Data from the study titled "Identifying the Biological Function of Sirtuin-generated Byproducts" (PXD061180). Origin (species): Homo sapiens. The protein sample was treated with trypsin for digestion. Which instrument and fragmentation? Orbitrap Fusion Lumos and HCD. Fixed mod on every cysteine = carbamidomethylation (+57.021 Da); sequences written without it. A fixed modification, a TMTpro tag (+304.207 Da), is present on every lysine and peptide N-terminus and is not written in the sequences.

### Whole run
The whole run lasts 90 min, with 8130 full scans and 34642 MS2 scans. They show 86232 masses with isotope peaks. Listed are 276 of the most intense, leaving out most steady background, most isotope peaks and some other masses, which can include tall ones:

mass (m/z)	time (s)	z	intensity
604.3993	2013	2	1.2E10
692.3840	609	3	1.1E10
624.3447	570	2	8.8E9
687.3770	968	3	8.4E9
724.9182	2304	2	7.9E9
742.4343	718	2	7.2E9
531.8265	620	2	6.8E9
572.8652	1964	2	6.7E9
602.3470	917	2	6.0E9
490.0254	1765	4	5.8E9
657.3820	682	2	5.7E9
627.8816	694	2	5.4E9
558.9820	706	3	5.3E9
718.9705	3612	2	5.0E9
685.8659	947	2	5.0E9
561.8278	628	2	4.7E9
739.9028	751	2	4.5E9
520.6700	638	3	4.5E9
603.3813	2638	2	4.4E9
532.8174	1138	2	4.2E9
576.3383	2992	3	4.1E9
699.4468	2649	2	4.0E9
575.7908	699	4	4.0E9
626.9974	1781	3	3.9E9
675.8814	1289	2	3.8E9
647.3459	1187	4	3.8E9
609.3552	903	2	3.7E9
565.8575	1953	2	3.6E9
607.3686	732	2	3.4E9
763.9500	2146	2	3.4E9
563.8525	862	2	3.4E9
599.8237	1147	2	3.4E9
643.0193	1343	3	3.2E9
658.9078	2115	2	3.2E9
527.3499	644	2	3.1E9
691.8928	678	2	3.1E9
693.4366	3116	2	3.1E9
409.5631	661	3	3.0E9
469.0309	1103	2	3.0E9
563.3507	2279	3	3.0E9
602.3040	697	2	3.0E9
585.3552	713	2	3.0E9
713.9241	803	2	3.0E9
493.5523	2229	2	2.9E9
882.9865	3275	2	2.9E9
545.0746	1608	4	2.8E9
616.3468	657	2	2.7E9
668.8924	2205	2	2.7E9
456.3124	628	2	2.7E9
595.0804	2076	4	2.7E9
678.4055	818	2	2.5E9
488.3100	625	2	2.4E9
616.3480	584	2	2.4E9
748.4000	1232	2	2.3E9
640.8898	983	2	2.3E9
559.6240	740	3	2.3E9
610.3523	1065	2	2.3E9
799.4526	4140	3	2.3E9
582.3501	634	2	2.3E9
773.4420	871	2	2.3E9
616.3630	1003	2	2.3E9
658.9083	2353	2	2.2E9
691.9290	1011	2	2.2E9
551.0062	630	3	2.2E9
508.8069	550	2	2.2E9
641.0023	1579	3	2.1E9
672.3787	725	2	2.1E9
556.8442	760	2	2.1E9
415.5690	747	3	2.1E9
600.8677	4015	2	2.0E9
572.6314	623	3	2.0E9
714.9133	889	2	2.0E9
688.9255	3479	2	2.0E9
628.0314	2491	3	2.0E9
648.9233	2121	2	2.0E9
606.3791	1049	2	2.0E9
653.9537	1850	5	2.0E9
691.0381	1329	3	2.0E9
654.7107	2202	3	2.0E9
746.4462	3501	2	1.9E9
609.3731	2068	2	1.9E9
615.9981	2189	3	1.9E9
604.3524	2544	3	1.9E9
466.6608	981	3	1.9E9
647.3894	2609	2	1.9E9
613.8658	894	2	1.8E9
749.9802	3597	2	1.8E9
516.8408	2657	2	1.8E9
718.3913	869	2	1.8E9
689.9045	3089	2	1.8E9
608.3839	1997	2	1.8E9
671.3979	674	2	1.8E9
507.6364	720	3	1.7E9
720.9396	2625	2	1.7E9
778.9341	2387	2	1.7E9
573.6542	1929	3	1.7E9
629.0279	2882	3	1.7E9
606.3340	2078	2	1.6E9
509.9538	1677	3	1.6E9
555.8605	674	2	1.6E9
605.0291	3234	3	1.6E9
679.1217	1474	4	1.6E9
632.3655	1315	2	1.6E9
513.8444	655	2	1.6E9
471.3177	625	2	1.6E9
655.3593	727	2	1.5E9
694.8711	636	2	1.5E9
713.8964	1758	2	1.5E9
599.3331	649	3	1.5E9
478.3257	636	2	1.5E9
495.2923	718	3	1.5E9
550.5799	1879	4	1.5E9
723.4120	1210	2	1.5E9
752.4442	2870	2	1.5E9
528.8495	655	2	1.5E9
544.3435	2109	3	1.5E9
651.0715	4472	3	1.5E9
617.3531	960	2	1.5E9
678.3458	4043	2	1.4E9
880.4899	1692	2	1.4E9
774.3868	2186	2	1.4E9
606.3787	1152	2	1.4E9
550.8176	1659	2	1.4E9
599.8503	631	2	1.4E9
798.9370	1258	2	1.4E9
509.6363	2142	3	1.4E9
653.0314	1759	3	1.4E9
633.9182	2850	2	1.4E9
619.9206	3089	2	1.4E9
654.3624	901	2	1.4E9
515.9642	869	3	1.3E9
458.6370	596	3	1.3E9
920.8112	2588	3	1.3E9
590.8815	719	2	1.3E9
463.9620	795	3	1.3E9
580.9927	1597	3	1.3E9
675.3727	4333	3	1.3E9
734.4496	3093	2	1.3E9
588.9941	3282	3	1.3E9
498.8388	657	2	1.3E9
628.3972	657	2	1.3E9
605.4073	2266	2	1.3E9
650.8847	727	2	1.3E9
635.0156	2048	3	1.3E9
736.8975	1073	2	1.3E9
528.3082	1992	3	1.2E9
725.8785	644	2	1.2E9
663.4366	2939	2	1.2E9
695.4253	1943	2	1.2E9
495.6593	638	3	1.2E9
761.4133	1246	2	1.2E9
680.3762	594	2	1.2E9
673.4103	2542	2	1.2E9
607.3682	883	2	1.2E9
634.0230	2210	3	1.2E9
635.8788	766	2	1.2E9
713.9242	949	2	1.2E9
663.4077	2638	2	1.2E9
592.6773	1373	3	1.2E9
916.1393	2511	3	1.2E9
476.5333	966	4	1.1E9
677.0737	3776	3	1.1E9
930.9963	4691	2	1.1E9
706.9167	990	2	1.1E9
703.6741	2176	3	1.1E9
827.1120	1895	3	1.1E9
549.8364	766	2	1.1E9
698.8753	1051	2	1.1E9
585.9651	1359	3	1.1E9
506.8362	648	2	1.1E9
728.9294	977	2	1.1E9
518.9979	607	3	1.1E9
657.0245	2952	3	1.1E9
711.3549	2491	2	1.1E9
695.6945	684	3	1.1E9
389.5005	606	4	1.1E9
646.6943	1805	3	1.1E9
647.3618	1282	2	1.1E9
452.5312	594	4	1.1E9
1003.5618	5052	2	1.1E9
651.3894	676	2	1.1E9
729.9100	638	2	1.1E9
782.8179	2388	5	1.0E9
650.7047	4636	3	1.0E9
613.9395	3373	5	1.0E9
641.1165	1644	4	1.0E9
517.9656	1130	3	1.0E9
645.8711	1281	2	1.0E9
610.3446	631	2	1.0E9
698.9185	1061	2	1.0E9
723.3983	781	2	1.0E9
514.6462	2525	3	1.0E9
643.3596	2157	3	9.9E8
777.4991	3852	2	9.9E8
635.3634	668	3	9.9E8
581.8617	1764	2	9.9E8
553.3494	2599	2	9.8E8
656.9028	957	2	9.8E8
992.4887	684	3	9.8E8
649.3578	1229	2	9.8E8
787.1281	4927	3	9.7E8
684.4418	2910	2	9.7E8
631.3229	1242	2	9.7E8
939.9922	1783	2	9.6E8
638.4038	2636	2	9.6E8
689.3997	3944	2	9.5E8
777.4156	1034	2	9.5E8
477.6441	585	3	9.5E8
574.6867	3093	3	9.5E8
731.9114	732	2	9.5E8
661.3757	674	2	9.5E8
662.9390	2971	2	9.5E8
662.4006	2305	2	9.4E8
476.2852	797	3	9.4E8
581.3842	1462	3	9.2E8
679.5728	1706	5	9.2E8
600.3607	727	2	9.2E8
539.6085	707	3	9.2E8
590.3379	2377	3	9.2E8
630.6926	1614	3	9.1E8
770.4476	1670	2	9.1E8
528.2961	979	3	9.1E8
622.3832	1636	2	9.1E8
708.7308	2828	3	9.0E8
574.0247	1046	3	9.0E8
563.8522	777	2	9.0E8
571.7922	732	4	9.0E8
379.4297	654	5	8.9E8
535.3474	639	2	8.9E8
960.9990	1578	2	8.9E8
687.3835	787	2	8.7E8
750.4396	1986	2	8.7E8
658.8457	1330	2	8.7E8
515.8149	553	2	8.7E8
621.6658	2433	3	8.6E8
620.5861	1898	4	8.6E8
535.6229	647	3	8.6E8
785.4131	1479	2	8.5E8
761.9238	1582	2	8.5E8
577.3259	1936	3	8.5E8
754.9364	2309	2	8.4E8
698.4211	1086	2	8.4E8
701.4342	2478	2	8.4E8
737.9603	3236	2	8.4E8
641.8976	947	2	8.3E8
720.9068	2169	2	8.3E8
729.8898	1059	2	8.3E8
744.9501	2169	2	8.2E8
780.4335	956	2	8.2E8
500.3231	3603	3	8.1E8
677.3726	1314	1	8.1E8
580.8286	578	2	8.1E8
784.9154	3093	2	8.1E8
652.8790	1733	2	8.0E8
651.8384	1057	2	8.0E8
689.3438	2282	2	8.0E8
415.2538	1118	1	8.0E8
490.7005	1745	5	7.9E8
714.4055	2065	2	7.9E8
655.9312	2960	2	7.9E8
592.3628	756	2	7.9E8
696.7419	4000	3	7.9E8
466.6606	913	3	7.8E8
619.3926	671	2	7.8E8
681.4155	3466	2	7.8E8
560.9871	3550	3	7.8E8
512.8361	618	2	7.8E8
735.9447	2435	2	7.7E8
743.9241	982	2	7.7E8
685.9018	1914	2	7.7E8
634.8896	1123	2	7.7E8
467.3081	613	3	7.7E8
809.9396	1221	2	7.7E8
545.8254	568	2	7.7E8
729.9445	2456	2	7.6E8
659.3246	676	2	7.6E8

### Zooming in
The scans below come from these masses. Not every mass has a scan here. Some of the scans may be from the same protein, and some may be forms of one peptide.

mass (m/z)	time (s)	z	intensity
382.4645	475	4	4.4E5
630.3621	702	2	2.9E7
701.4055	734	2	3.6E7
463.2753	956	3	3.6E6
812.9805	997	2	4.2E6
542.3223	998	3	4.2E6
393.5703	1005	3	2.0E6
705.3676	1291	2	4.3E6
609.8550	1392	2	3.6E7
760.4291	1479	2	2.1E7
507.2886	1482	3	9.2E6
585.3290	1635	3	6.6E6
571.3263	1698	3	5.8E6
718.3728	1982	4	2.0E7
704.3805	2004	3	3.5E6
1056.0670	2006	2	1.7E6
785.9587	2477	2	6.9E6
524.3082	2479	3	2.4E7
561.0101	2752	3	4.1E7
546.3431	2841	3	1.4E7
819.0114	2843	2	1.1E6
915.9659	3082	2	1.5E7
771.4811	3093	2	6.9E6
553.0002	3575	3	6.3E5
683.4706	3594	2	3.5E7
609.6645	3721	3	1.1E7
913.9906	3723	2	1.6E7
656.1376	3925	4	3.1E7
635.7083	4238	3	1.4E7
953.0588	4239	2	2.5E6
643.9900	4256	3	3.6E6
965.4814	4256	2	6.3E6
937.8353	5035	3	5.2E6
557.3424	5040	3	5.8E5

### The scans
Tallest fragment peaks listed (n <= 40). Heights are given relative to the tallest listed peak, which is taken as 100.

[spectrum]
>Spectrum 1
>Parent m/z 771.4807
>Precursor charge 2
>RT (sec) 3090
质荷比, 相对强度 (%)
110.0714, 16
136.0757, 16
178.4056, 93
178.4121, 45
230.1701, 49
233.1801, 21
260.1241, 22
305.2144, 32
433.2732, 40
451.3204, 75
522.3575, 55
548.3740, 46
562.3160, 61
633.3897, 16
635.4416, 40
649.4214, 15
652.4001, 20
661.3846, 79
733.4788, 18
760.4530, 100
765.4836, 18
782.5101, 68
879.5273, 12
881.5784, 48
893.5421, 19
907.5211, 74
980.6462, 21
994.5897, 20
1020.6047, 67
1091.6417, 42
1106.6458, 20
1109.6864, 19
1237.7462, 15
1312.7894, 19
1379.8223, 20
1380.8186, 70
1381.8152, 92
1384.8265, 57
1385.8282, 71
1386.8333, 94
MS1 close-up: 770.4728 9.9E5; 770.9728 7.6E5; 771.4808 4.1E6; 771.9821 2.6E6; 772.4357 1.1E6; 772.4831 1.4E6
Best match: QEVVFLAK [99%]
Peak labels: y1 = 451.3204, y2 = 522.3575, y3 = 635.4416, y4 = 782.5101, y5 = 881.5784, y6 = 980.6462, y7 = 1109.6864, b1 = 433.2732, b2 = 562.3160, b3 = 661.3846, b4 = 760.4530, b5 = 907.5211, b6 = 1020.6047, b7 = 1091.6417, y4-NH3 = 765.4836, a3 = 633.3897, a5 = 879.5273, cleaved tag = 305.2144

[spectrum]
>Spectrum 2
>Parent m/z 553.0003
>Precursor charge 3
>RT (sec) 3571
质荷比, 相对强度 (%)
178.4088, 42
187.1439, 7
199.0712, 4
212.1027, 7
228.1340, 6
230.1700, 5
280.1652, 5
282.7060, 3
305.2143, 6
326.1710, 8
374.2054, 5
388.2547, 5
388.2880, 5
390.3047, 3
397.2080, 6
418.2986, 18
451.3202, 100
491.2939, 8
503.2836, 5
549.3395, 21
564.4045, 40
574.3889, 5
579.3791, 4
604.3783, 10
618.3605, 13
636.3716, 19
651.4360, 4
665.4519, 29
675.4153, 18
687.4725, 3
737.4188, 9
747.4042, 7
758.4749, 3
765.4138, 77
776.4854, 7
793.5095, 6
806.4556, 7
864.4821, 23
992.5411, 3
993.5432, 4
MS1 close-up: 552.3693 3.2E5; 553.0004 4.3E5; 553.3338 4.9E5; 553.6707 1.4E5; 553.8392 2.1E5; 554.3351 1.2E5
Best match: LMSEVQTLK [99%]
Peak labels: y1 = 451.3202, y2 = 564.4045, y2++ = 282.7060, y3 = 665.4519, y4 = 793.5095, b1 = 418.2986, b2 = 549.3395, b3 = 636.3716, b4 = 765.4138, b5 = 864.4821, b6 = 992.5411, y4-NH3 = 776.4854, y4-H2O++ = 388.2547, b3-H2O = 618.3605, b4-H2O = 747.4042, a1 = 390.3047, a4 = 737.4188, internal-VQ = 228.1340, cleaved tag = 305.2143, b6 13C = 993.5432

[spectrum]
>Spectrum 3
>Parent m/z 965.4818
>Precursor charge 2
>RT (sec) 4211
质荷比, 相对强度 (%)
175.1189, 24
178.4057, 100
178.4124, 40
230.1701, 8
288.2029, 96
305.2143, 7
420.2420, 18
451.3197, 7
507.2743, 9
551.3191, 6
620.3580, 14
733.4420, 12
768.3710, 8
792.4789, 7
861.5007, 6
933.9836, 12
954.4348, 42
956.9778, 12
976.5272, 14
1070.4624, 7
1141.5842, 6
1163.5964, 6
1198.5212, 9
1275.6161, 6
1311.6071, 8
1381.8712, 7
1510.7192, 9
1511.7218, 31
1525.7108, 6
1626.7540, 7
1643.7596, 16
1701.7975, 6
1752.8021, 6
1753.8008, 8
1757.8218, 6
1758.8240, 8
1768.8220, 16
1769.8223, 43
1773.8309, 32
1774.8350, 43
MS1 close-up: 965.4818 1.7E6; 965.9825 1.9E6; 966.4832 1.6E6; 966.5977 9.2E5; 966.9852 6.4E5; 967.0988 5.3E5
Best match: DSLLQDGEFSMDLR [99%]
Peak labels: y1 = 175.1189, y2 = 288.2029, y6 = 768.3710, y8 = 954.4348, y13 = 1510.7192, b1 = 420.2420, b2 = 507.2743, b3 = 620.3580, b4 = 733.4420, b5 = 861.5007, b6 = 976.5272, cleaved tag = 305.2143

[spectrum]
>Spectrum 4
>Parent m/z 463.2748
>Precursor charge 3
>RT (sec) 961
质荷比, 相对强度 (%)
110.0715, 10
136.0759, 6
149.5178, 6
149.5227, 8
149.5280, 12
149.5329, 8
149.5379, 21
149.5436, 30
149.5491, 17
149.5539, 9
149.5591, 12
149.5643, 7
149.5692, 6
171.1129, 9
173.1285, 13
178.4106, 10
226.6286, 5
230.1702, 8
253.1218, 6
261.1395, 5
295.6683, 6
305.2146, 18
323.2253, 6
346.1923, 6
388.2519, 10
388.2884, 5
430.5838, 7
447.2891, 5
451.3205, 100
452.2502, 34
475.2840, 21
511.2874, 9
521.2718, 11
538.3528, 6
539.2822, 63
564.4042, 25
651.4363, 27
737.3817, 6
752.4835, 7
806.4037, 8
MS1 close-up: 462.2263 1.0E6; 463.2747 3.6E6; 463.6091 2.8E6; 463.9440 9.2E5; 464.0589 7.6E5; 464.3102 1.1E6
Best match: M[+15.9949]SPTSLK [99%]
Peak labels: y1 = 451.3205, y2 = 564.4042, y3 = 651.4363, y4 = 752.4835, b1 = 452.2502, b2 = 539.2822, b4 = 737.3817, b2-CH4SO = 475.2840, b2-H2O = 521.2718, b5-H2O = 806.4037, a2 = 511.2874, cleaved tag = 305.2146

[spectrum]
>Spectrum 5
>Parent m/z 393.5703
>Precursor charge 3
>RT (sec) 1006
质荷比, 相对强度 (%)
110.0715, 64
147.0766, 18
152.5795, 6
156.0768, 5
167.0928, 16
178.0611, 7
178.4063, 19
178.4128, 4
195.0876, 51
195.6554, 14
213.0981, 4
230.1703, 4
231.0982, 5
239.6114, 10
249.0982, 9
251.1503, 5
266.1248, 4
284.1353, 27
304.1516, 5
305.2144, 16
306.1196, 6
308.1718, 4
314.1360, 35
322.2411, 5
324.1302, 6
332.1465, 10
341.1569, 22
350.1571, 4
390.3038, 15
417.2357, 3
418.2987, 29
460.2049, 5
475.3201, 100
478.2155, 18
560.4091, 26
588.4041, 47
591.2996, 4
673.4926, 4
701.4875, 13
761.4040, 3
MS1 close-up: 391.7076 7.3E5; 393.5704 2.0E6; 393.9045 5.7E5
Best match: IGLIHGHQ [99%]
Peak labels: y1 = 147.0766, y2 = 284.1353, y3 = 341.1569, y4 = 478.2155, y4++ = 239.6114, y5 = 591.2996, y7 = 761.4040, b1 = 418.2987, b2 = 475.3201, b3 = 588.4041, b4 = 701.4875, y2-H2O = 266.1248, y3-NH3 = 324.1302, y4-H2O = 460.2049, y4-NH3++ = 231.0982, a1 = 390.3038, a3 = 560.4091, a4 = 673.4926, internal-HG-CO = 167.0928, internal-HG = 195.0876, internal-IH = 251.1503, internal-IHG = 308.1718, internal-HGH = 332.1465, imm(H) = 110.0715, cleaved tag = 305.2144

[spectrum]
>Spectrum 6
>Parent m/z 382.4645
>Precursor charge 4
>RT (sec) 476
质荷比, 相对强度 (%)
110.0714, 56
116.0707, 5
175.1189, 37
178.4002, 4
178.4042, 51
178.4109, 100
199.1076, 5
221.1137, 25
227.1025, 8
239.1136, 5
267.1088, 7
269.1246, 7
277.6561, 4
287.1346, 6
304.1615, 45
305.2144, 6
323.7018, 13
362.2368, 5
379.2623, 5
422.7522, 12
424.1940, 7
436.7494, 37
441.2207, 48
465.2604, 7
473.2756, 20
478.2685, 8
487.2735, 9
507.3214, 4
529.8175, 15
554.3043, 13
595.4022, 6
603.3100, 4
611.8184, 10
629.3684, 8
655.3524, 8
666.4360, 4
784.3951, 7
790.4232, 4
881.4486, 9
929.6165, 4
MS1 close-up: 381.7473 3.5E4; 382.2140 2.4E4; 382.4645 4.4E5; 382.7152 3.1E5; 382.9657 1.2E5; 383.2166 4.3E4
Best match: GQRPETLHER [99%]
Peak labels: y1 = 175.1189, y2 = 304.1615, y3 = 441.2207, y3++ = 221.1137, y4 = 554.3043, y4++ = 277.6561, y5 = 655.3524, y6 = 784.3951, y7 = 881.4486, b1 = 362.2368, b3++ = 323.7018, b5++ = 436.7494, b6++ = 487.2735, y2-NH3 = 287.1346, y3-NH3 = 424.1940, b3-NH3 = 629.3684, b6-H2O++ = 478.2685, internal-PE-CO = 199.1076, internal-PE = 227.1025, internal-HE-CO = 239.1136, internal-HE = 267.1088, imm(H) = 110.0714, cleaved tag = 305.2144

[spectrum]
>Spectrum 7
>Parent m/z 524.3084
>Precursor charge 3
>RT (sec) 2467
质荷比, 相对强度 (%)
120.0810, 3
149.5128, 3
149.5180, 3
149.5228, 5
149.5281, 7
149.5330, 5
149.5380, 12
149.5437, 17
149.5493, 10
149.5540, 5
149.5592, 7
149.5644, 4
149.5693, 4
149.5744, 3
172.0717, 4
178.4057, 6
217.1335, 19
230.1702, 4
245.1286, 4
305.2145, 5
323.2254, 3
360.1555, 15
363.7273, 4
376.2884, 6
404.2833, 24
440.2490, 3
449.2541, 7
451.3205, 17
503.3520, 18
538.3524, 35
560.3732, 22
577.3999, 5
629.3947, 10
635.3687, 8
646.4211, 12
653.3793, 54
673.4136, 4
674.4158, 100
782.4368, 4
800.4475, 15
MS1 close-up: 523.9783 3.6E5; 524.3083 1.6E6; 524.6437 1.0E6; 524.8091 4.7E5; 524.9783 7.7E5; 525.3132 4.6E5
Best match: VVGNPFDSK [99%]
Peak labels: y1 = 451.3205, y2 = 538.3524, y3 = 653.3793, y4 = 800.4475, y5++ = 449.2541, b1 = 404.2833, b2 = 503.3520, b3 = 560.3732, b4 = 674.4158, y3-H2O = 635.3687, y4-H2O = 782.4368, y5-H2O++ = 440.2490, a1 = 376.2884, a4 = 646.4211, internal-GN = 172.0717, internal-PF-CO = 217.1335, internal-PF = 245.1286, internal-PFD = 360.1555, imm(F) = 120.0810, cleaved tag = 305.2145

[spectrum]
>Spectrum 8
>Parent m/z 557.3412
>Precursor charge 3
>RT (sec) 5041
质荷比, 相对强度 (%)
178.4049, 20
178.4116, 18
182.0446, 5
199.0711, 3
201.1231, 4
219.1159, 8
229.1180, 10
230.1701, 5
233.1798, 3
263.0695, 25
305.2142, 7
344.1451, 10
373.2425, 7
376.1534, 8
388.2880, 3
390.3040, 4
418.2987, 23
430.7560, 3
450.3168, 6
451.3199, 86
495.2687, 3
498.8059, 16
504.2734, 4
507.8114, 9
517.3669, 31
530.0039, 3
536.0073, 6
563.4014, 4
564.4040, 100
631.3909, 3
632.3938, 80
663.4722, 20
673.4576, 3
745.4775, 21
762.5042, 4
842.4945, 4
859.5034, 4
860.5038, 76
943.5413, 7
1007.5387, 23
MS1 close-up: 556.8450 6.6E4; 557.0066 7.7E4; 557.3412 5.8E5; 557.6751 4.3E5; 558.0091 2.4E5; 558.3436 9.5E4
Best match: LVDLDM[+15.9949]VLK [99%]
Peak labels: y1 = 451.3199, y2 = 564.4040, y3 = 663.4722, b1 = 418.2987, b2 = 517.3669, b3 = 632.3938, b4 = 745.4775, b5 = 860.5038, b6 = 1007.5387, b5-H2O = 842.4945, b6-CH4SO = 943.5413, a1 = 390.3040, prec-CH4SO+++ = 536.0073, internal-DL-CO = 201.1231, internal-DL = 229.1180, internal-DM[+15.9949] = 263.0695, internal-DLD = 344.1451, internal-LDM[+15.9949] = 376.1534, cleaved tag = 305.2142

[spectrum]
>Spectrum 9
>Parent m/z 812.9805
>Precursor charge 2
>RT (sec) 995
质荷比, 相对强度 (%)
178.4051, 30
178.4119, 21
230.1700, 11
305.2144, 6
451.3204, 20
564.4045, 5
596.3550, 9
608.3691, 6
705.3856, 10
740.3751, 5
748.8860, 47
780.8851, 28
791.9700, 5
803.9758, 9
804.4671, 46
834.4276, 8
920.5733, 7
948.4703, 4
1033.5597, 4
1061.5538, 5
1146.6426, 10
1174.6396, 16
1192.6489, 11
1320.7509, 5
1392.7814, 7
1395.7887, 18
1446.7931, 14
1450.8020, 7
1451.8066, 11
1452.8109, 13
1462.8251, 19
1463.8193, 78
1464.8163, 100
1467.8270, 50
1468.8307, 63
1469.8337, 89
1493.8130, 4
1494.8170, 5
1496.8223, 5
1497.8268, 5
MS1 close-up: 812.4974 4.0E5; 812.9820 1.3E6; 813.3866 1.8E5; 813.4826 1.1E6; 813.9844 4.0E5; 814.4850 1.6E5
Best match: ERDENLLK [99%]
Peak labels: y1 = 451.3204, y2 = 564.4045, y5 = 920.5733, y7++ = 596.3550, b3 = 705.3856, b4 = 834.4276, b5 = 948.4703, b6 = 1061.5538, b7 = 1174.6396, a6 = 1033.5597, a7 = 1146.6426, prec-H2O++ = 803.9758, prec-NH3++ = 804.4671, cleaved tag = 305.2144

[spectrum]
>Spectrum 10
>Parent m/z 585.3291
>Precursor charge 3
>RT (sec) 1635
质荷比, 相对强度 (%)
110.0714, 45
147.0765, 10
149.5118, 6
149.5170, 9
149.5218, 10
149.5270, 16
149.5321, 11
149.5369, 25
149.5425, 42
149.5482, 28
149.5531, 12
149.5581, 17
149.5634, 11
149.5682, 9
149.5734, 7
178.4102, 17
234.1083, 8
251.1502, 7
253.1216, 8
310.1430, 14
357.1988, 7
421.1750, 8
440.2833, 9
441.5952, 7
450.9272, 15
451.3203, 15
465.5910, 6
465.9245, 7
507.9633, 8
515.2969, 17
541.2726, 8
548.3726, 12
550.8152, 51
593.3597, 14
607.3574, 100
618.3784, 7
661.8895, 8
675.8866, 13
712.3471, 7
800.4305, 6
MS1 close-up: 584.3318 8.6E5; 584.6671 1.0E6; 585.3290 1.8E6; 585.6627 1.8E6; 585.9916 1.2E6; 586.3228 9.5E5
Best match: no reliable match

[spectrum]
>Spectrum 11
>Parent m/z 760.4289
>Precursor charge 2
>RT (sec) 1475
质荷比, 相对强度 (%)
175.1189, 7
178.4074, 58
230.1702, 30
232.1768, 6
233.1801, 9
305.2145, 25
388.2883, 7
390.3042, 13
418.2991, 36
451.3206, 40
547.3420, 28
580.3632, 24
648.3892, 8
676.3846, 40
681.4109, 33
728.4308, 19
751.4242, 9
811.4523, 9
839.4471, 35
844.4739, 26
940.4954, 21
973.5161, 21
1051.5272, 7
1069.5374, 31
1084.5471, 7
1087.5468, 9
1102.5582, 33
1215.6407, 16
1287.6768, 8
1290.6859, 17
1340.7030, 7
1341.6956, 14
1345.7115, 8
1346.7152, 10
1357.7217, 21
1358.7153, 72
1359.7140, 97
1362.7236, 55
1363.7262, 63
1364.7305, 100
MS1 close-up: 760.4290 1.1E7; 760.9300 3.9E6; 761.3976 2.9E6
Best match: LEEYTEK [99%]
Peak labels: y1 = 451.3206, y2 = 580.3632, y3 = 681.4109, y4 = 844.4739, y5 = 973.5161, y6 = 1102.5582, b1 = 418.2991, b2 = 547.3420, b3 = 676.3846, b4 = 839.4471, b5 = 940.4954, b6 = 1069.5374, y6-H2O = 1084.5471, b6-H2O = 1051.5272, a1 = 390.3042, a3 = 648.3892, a4 = 811.4523, prec-H2O++ = 751.4242, cleaved tag = 305.2145

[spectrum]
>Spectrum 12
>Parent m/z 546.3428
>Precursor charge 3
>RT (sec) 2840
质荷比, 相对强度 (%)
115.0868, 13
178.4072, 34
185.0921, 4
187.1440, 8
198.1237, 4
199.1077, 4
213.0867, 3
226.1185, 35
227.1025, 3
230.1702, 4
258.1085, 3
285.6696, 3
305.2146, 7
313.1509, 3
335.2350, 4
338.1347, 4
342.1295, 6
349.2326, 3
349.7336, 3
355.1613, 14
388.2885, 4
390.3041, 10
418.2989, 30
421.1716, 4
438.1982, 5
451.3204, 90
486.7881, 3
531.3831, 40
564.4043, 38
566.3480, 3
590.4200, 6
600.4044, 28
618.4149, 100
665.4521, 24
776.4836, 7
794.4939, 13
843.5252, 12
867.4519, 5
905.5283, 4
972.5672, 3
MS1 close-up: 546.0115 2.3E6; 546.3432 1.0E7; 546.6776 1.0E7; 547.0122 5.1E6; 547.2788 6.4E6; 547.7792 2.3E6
Best match: ILSPQETLK [99%]
Peak labels: y1 = 451.3204, y2 = 564.4043, y3 = 665.4521, y4 = 794.4939, b1 = 418.2989, b2 = 531.3831, b3 = 618.4149, b5 = 843.5252, b6 = 972.5672, y4-H2O = 776.4836, y5-NH3 = 905.5283, b3-H2O = 600.4044, a1 = 390.3041, a3 = 590.4200, internal-SP = 185.0921, internal-PQ-CO = 198.1237, internal-PQ = 226.1185, internal-QE = 258.1085, internal-SPQ = 313.1509, internal-PQE = 355.1613, cleaved tag = 305.2146

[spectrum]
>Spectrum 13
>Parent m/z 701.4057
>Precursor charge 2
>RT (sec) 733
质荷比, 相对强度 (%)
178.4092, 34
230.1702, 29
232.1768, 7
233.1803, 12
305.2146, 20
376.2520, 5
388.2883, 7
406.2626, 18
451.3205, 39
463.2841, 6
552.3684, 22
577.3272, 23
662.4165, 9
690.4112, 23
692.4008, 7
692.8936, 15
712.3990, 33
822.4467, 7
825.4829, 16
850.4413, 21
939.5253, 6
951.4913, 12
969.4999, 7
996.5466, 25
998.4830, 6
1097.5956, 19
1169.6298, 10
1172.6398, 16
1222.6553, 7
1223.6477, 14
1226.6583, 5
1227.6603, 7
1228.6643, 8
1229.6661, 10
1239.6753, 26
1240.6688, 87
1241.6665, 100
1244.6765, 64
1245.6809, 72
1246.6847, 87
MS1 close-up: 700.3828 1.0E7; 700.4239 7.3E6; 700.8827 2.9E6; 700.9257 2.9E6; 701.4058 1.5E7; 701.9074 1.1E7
Best match: TGNLCTK [99%]
Peak labels: y1 = 451.3205, y2 = 552.3684, y3 = 712.3990, y4 = 825.4829, y5 = 939.5253, y6 = 996.5466, b1 = 406.2626, b2 = 463.2841, b3 = 577.3272, b4 = 690.4112, b5 = 850.4413, b6 = 951.4913, a4 = 662.4165, a5 = 822.4467, prec-H2O++ = 692.4008, prec-NH3++ = 692.8936, cleaved tag = 305.2146

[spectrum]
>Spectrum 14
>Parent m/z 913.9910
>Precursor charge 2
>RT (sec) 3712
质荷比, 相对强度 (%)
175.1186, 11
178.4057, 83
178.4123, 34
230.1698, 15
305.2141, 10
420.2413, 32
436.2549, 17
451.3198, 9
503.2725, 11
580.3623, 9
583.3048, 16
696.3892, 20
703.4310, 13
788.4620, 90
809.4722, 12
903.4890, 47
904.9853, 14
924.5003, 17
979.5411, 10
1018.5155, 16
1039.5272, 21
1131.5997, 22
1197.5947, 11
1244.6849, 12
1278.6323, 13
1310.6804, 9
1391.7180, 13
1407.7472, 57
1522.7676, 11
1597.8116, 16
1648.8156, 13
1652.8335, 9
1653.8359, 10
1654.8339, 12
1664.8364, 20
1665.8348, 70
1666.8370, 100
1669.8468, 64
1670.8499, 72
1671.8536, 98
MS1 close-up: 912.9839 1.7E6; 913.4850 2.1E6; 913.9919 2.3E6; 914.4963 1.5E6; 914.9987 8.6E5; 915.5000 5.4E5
Best match: DYLLDDGTLVVSGR [99%]
Peak labels: y1 = 175.1186, y8 = 788.4620, y9 = 903.4890, y10 = 1018.5155, y11 = 1131.5997, y12 = 1244.6849, y13 = 1407.7472, b1 = 420.2413, b2 = 583.3048, b3 = 696.3892, b4 = 809.4722, b5 = 924.5003, b6 = 1039.5272, b8 = 1197.5947, b9 = 1310.6804, prec-H2O++ = 904.9853, cleaved tag = 305.2141

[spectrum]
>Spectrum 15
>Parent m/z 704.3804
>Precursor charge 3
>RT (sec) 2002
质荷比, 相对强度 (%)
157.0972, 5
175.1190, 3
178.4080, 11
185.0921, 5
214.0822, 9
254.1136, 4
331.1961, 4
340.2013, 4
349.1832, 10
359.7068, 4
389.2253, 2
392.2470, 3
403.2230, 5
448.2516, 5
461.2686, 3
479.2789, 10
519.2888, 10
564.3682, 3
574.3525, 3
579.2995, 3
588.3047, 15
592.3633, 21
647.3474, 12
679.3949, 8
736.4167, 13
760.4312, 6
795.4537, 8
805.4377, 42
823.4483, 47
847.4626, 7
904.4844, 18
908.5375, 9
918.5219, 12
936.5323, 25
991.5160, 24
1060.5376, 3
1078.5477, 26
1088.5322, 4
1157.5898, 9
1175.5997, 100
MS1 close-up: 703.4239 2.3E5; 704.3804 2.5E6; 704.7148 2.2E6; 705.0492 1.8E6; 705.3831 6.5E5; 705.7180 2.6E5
Best match: SSISGSLPSSGSLQAVSSR [99%]
Peak labels: y1 = 175.1190, y3 = 349.1832, y4 = 448.2516, y5 = 519.2888, y6 = 647.3474, y7 = 760.4312, y8 = 847.4626, y9 = 904.4844, y10 = 991.5160, y11 = 1078.5477, y12 = 1175.5997, y12++ = 588.3047, b1 = 392.2470, b2 = 479.2789, b3 = 592.3633, b4 = 679.3949, b5 = 736.4167, b6 = 823.4483, b7 = 936.5323, y11-H2O = 1060.5376, y12-H2O = 1157.5898, y12-H2O++ = 579.2995, b2-H2O = 461.2686, b3-H2O = 574.3525, b6-H2O = 805.4377, b7-H2O = 918.5219, a3 = 564.3682, a6 = 795.4537, a7 = 908.5375, internal-PS-CO = 157.0972, internal-PS = 185.0921

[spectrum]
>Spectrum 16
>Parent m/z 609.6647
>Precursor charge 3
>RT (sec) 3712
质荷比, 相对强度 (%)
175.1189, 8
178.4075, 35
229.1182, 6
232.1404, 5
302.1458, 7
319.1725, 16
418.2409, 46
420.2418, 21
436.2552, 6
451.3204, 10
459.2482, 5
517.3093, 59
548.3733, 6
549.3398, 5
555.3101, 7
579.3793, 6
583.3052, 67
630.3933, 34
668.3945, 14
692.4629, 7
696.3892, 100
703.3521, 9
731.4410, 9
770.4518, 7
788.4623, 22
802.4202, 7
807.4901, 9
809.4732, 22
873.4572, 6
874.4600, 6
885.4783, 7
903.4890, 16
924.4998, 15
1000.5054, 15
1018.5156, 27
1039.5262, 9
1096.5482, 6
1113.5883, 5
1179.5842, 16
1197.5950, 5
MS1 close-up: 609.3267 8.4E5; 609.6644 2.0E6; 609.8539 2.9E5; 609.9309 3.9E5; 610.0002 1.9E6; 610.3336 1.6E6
The same neutral mass as scan 14, at another charge and at about the same time. Shared peaks include that scan's b4, b5, b6, b8, y1, y8, y9 and y10.
Best match: DYLLDDGTLVVSGR [99%]
Peak labels: y1 = 175.1189, y2 = 232.1404, y3 = 319.1725, y4 = 418.2409, y5 = 517.3093, y6 = 630.3933, y7 = 731.4410, y8 = 788.4623, y9 = 903.4890, y10 = 1018.5156, b1 = 420.2418, b2 = 583.3052, b3 = 696.3892, b4 = 809.4732, b5 = 924.4998, b6 = 1039.5262, b7 = 1096.5482, b8 = 1197.5950, y3-NH3 = 302.1458, y8-H2O = 770.4518, y9-H2O = 885.4783, y10-H2O = 1000.5054, y11-H2O = 1113.5883, b8-H2O = 1179.5842, a2 = 555.3101, a3 = 668.3945, internal-LD = 229.1182

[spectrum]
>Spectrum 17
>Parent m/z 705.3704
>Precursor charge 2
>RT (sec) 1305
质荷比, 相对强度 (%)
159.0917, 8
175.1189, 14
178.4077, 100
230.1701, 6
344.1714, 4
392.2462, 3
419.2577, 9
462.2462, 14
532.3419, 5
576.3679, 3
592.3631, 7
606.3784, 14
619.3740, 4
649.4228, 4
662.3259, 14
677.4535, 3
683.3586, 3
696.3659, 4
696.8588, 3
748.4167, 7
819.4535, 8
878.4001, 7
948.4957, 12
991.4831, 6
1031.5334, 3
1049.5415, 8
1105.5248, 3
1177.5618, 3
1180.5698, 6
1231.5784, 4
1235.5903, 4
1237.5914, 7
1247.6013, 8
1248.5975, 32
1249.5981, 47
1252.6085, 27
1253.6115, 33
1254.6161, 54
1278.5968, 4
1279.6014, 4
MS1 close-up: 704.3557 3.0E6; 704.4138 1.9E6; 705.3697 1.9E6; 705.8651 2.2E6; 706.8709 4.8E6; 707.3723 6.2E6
Best match: NLSEAETWR [99%]
Peak labels: y1 = 175.1189, y3 = 462.2462, y5 = 662.3259, y7 = 878.4001, y8 = 991.4831, b1 = 419.2577, b2 = 532.3419, b3 = 619.3740, b4 = 748.4167, b5 = 819.4535, b6 = 948.4957, b7 = 1049.5415, y2-NH3 = 344.1714, b7-H2O = 1031.5334, prec-H2O++ = 696.3659, prec-NH3++ = 696.8588, imm(W) = 159.0917

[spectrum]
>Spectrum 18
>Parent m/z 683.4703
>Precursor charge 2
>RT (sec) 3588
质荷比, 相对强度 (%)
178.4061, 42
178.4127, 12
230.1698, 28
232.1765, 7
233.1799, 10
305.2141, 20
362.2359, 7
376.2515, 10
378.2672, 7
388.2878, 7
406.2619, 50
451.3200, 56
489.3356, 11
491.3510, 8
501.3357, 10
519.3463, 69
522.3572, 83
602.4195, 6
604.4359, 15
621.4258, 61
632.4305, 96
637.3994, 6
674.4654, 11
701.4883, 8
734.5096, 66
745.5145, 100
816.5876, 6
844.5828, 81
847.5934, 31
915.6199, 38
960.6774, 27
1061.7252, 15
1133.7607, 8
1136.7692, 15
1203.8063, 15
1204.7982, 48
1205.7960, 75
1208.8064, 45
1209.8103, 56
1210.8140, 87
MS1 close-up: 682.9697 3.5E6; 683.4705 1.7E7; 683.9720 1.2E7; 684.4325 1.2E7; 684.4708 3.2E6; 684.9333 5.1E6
Best match: TLILVAK [99%]
Peak labels: y1 = 451.3200, y2 = 522.3572, y3 = 621.4258, y4 = 734.5096, y5 = 847.5934, y6 = 960.6774, b1 = 406.2619, b2 = 519.3463, b3 = 632.4305, b4 = 745.5145, b5 = 844.5828, b6 = 915.6199, b2-H2O = 501.3357, a1 = 378.2672, a2 = 491.3510, a3 = 604.4359, a5 = 816.5876, prec-H2O++ = 674.4654, cleaved tag = 305.2141

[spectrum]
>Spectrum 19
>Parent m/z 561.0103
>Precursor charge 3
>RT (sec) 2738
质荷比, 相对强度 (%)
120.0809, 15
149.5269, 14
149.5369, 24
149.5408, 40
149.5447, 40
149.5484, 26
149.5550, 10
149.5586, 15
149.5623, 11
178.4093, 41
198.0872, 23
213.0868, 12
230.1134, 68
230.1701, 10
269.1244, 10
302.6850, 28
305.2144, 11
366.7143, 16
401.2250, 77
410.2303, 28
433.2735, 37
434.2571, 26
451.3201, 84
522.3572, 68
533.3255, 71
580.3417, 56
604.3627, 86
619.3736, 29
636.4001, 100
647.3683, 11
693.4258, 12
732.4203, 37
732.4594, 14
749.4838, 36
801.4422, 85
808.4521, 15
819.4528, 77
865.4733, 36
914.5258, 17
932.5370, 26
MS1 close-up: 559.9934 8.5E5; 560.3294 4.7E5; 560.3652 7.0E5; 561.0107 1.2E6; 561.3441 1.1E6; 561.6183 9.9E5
Best match: EVAQSLLNAK [99%]
Peak labels: y1 = 451.3201, y2 = 522.3572, y3 = 636.4001, y4 = 749.4838, b1 = 434.2571, b2 = 533.3255, b3 = 604.3627, b4 = 732.4203, b5 = 819.4528, b6 = 932.5370, y3-NH3 = 619.3736, y4-NH3 = 732.4594, b5-H2O = 801.4422, b6-H2O = 914.5258, cleaved tag = 305.2144

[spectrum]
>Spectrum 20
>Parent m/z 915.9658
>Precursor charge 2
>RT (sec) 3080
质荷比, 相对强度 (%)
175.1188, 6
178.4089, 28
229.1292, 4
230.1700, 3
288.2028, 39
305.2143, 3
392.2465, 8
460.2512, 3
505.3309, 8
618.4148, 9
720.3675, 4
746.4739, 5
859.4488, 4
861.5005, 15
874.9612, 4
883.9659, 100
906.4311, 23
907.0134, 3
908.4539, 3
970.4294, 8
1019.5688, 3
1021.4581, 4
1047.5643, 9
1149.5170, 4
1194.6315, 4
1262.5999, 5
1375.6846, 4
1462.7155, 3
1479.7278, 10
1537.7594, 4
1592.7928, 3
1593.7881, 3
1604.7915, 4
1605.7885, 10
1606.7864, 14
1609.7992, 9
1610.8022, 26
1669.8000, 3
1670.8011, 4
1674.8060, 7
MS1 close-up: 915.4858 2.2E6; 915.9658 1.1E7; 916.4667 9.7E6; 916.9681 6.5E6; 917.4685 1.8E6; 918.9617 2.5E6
Best match: SLLQDGEFSM[+15.9949]DLR [99%]
Peak labels: y1 = 175.1188, y2 = 288.2028, y8 = 970.4294, b1 = 392.2465, b2 = 505.3309, b3 = 618.4148, b4 = 746.4739, b5 = 861.5005, b7 = 1047.5643, b8 = 1194.6315, y6-CH4SO = 720.3675, y8-CH4SO = 906.4311, y9-CH4SO = 1021.4581, y10-CH4SO = 1149.5170, y11-CH4SO = 1262.5999, y12-CH4SO = 1375.6846, b11-CH4SO = 1479.7278, a7 = 1019.5688, prec-CH4SO++ = 883.9659, cleaved tag = 305.2143

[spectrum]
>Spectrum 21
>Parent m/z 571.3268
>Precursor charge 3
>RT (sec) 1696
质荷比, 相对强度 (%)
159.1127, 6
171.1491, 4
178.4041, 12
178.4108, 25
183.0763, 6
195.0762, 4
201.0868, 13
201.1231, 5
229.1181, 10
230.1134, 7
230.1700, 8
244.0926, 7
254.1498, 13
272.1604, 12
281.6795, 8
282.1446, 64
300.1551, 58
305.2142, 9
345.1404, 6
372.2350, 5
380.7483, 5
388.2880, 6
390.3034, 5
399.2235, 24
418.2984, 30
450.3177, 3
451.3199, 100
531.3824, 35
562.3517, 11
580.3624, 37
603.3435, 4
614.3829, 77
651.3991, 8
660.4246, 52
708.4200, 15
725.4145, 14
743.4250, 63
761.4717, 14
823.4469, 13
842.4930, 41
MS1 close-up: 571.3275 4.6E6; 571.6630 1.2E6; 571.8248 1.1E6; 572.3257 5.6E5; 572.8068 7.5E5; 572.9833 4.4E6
Best match: LLETQDGAEK [99%]
Peak labels: y1 = 451.3199, y2 = 580.3624, y3 = 651.3991, y4 = 708.4200, y5 = 823.4469, b1 = 418.2984, b2 = 531.3824, b3 = 660.4246, b4 = 761.4717, y2-H2O = 562.3517, y2-H2O++ = 281.6795, a1 = 390.3034, internal-DGA = 244.0926, internal-TQD = 345.1404, cleaved tag = 305.2142

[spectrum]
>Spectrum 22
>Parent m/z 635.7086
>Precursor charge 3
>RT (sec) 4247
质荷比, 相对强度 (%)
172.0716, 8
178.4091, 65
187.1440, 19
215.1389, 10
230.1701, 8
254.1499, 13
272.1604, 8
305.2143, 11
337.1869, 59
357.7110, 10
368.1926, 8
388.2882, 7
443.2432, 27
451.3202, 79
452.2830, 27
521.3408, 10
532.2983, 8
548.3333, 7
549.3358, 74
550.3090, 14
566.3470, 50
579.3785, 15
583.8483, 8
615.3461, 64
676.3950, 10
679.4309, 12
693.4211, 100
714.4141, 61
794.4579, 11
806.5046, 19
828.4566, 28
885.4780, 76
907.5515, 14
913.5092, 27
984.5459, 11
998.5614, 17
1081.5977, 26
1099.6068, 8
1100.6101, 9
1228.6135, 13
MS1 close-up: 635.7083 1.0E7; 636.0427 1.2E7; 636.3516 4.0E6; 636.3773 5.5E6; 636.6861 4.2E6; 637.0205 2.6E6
Best match: FYVNGLTLGGQK [99%]
Peak labels: y1 = 451.3202, y2 = 579.3785, y4 = 693.4211, y5 = 806.5046, y6 = 907.5515, b1 = 452.2830, b2 = 615.3461, b3 = 714.4141, b4 = 828.4566, b5 = 885.4780, b6 = 998.5614, b7 = 1099.6068, y4-NH3 = 676.3950, b7-H2O = 1081.5977, internal-NG = 172.0716, internal-LT-CO = 187.1440, internal-LT = 215.1389, internal-GLT-H2O = 254.1499, internal-GLT = 272.1604, cleaved tag = 305.2143, b7 13C = 1100.6101

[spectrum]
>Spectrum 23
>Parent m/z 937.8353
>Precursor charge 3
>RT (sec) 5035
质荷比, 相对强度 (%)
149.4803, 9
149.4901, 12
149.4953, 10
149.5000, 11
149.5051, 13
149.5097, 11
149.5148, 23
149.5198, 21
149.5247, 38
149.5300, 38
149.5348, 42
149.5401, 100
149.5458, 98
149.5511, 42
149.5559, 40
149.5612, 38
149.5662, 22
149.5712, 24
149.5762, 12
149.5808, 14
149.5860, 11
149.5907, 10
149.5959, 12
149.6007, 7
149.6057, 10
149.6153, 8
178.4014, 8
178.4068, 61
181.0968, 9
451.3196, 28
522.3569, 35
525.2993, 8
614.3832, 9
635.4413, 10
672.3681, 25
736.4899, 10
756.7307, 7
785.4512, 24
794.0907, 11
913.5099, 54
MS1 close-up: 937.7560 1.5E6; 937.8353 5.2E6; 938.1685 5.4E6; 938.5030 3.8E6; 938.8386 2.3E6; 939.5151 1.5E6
Best match: GYFIQPTVFGDVQDGM[+15.9949]TIAK [90%]
Peak labels: y1 = 451.3196, y2 = 522.3569, y3 = 635.4413, y4 = 736.4899, b2 = 525.2993, b3 = 672.3681, b4 = 785.4512, b5 = 913.5099

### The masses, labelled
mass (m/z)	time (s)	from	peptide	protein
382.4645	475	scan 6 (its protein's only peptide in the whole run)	GQRPETLHER	TMEM97 (rests on one peptide)
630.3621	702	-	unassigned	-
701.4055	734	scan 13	TGNLCTK	VPS29
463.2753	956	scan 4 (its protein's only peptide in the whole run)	M[+15.9949]SPTSLK	HIBCH (rests on one peptide)
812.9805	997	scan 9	ERDENLLK	MGME1
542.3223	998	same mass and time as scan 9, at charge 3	ERDENLLK	MGME1
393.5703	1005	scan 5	IGLIHGHQ	VPS29
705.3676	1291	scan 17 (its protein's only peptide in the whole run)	NLSEAETWR	TAF1A (rests on one peptide)
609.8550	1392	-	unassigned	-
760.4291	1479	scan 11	LEEYTEK	MGME1
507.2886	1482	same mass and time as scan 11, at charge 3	LEEYTEK	MGME1
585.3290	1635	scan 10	unassigned	-
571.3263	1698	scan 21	LLETQDGAEK	SPC24
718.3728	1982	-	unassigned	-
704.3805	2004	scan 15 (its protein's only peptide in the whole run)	SSISGSLPSSGSLQAVSSR	RAB11FIP5 (rests on one peptide)
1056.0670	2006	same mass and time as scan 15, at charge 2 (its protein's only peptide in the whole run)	SSISGSLPSSGSLQAVSSR	RAB11FIP5 (rests on one peptide)
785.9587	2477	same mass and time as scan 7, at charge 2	VVGNPFDSK	ALDH2
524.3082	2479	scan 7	VVGNPFDSK	ALDH2
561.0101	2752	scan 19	EVAQSLLNAK	SPC24
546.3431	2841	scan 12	ILSPQETLK	MGME1
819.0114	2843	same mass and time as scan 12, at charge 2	ILSPQETLK	MGME1
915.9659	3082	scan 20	SLLQDGEFSM[+15.9949]DLR	PFN1
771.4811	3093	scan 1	QEVVFLAK	TAX1BP1
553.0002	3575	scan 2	LMSEVQTLK	TAX1BP1
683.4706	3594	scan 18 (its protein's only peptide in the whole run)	TLILVAK	RASA1 (rests on one peptide)
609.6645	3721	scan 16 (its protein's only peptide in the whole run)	DYLLDDGTLVVSGR	CDC123 (rests on one peptide)
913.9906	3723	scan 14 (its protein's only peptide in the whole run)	DYLLDDGTLVVSGR	CDC123 (rests on one peptide)
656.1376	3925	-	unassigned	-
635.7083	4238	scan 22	FYVNGLTLGGQK	PFN1
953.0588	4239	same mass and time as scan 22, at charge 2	FYVNGLTLGGQK	PFN1
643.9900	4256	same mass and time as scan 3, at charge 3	DSLLQDGEFSMDLR	PFN1
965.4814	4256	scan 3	DSLLQDGEFSMDLR	PFN1
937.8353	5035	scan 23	GYFIQPTVFGDVQDGM[+15.9949]TIAK	ALDH2
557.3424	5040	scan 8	LVDLDM[+15.9949]VLK	ALDH2

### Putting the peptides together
- Scans 1 and 2: 2 peptides of Tax1-binding protein 1 (TAX1BP1, Q86VP1). These scans cover residues 297-305 and 368-375 of its 789 residues.
- Scans 3, 20 and 22: 3 peptides of Profilin-1 (PFN1, P07737). These scans cover residues 59-70 and 76-89 of its 140 residues.
- Scans 5 and 13: 2 peptides of Vacuolar protein sorting-associated protein 29 (VPS29, Q9UBQ0). These scans cover residues 37-43 and 82-89 of its 182 residues.
- Scans 7, 8 and 23: 3 peptides of Aldehyde dehydrogenase, mitochondrial (ALDH2, P05091). These scans cover residues 136-144, 347-355 and 395-414 of its 517 residues.
- Scans 9, 11 and 12: 3 peptides of Mitochondrial genome maintenance exonuclease 1 (MGME1, Q9BQP7). These scans cover residues 186-202 and 325-331 of its 344 residues.
- Scans 19 and 21: 2 peptides of Kinetochore protein Spc24 (SPC24, Q8NBT2). These scans cover residues 41-50 and 61-70 of its 197 residues.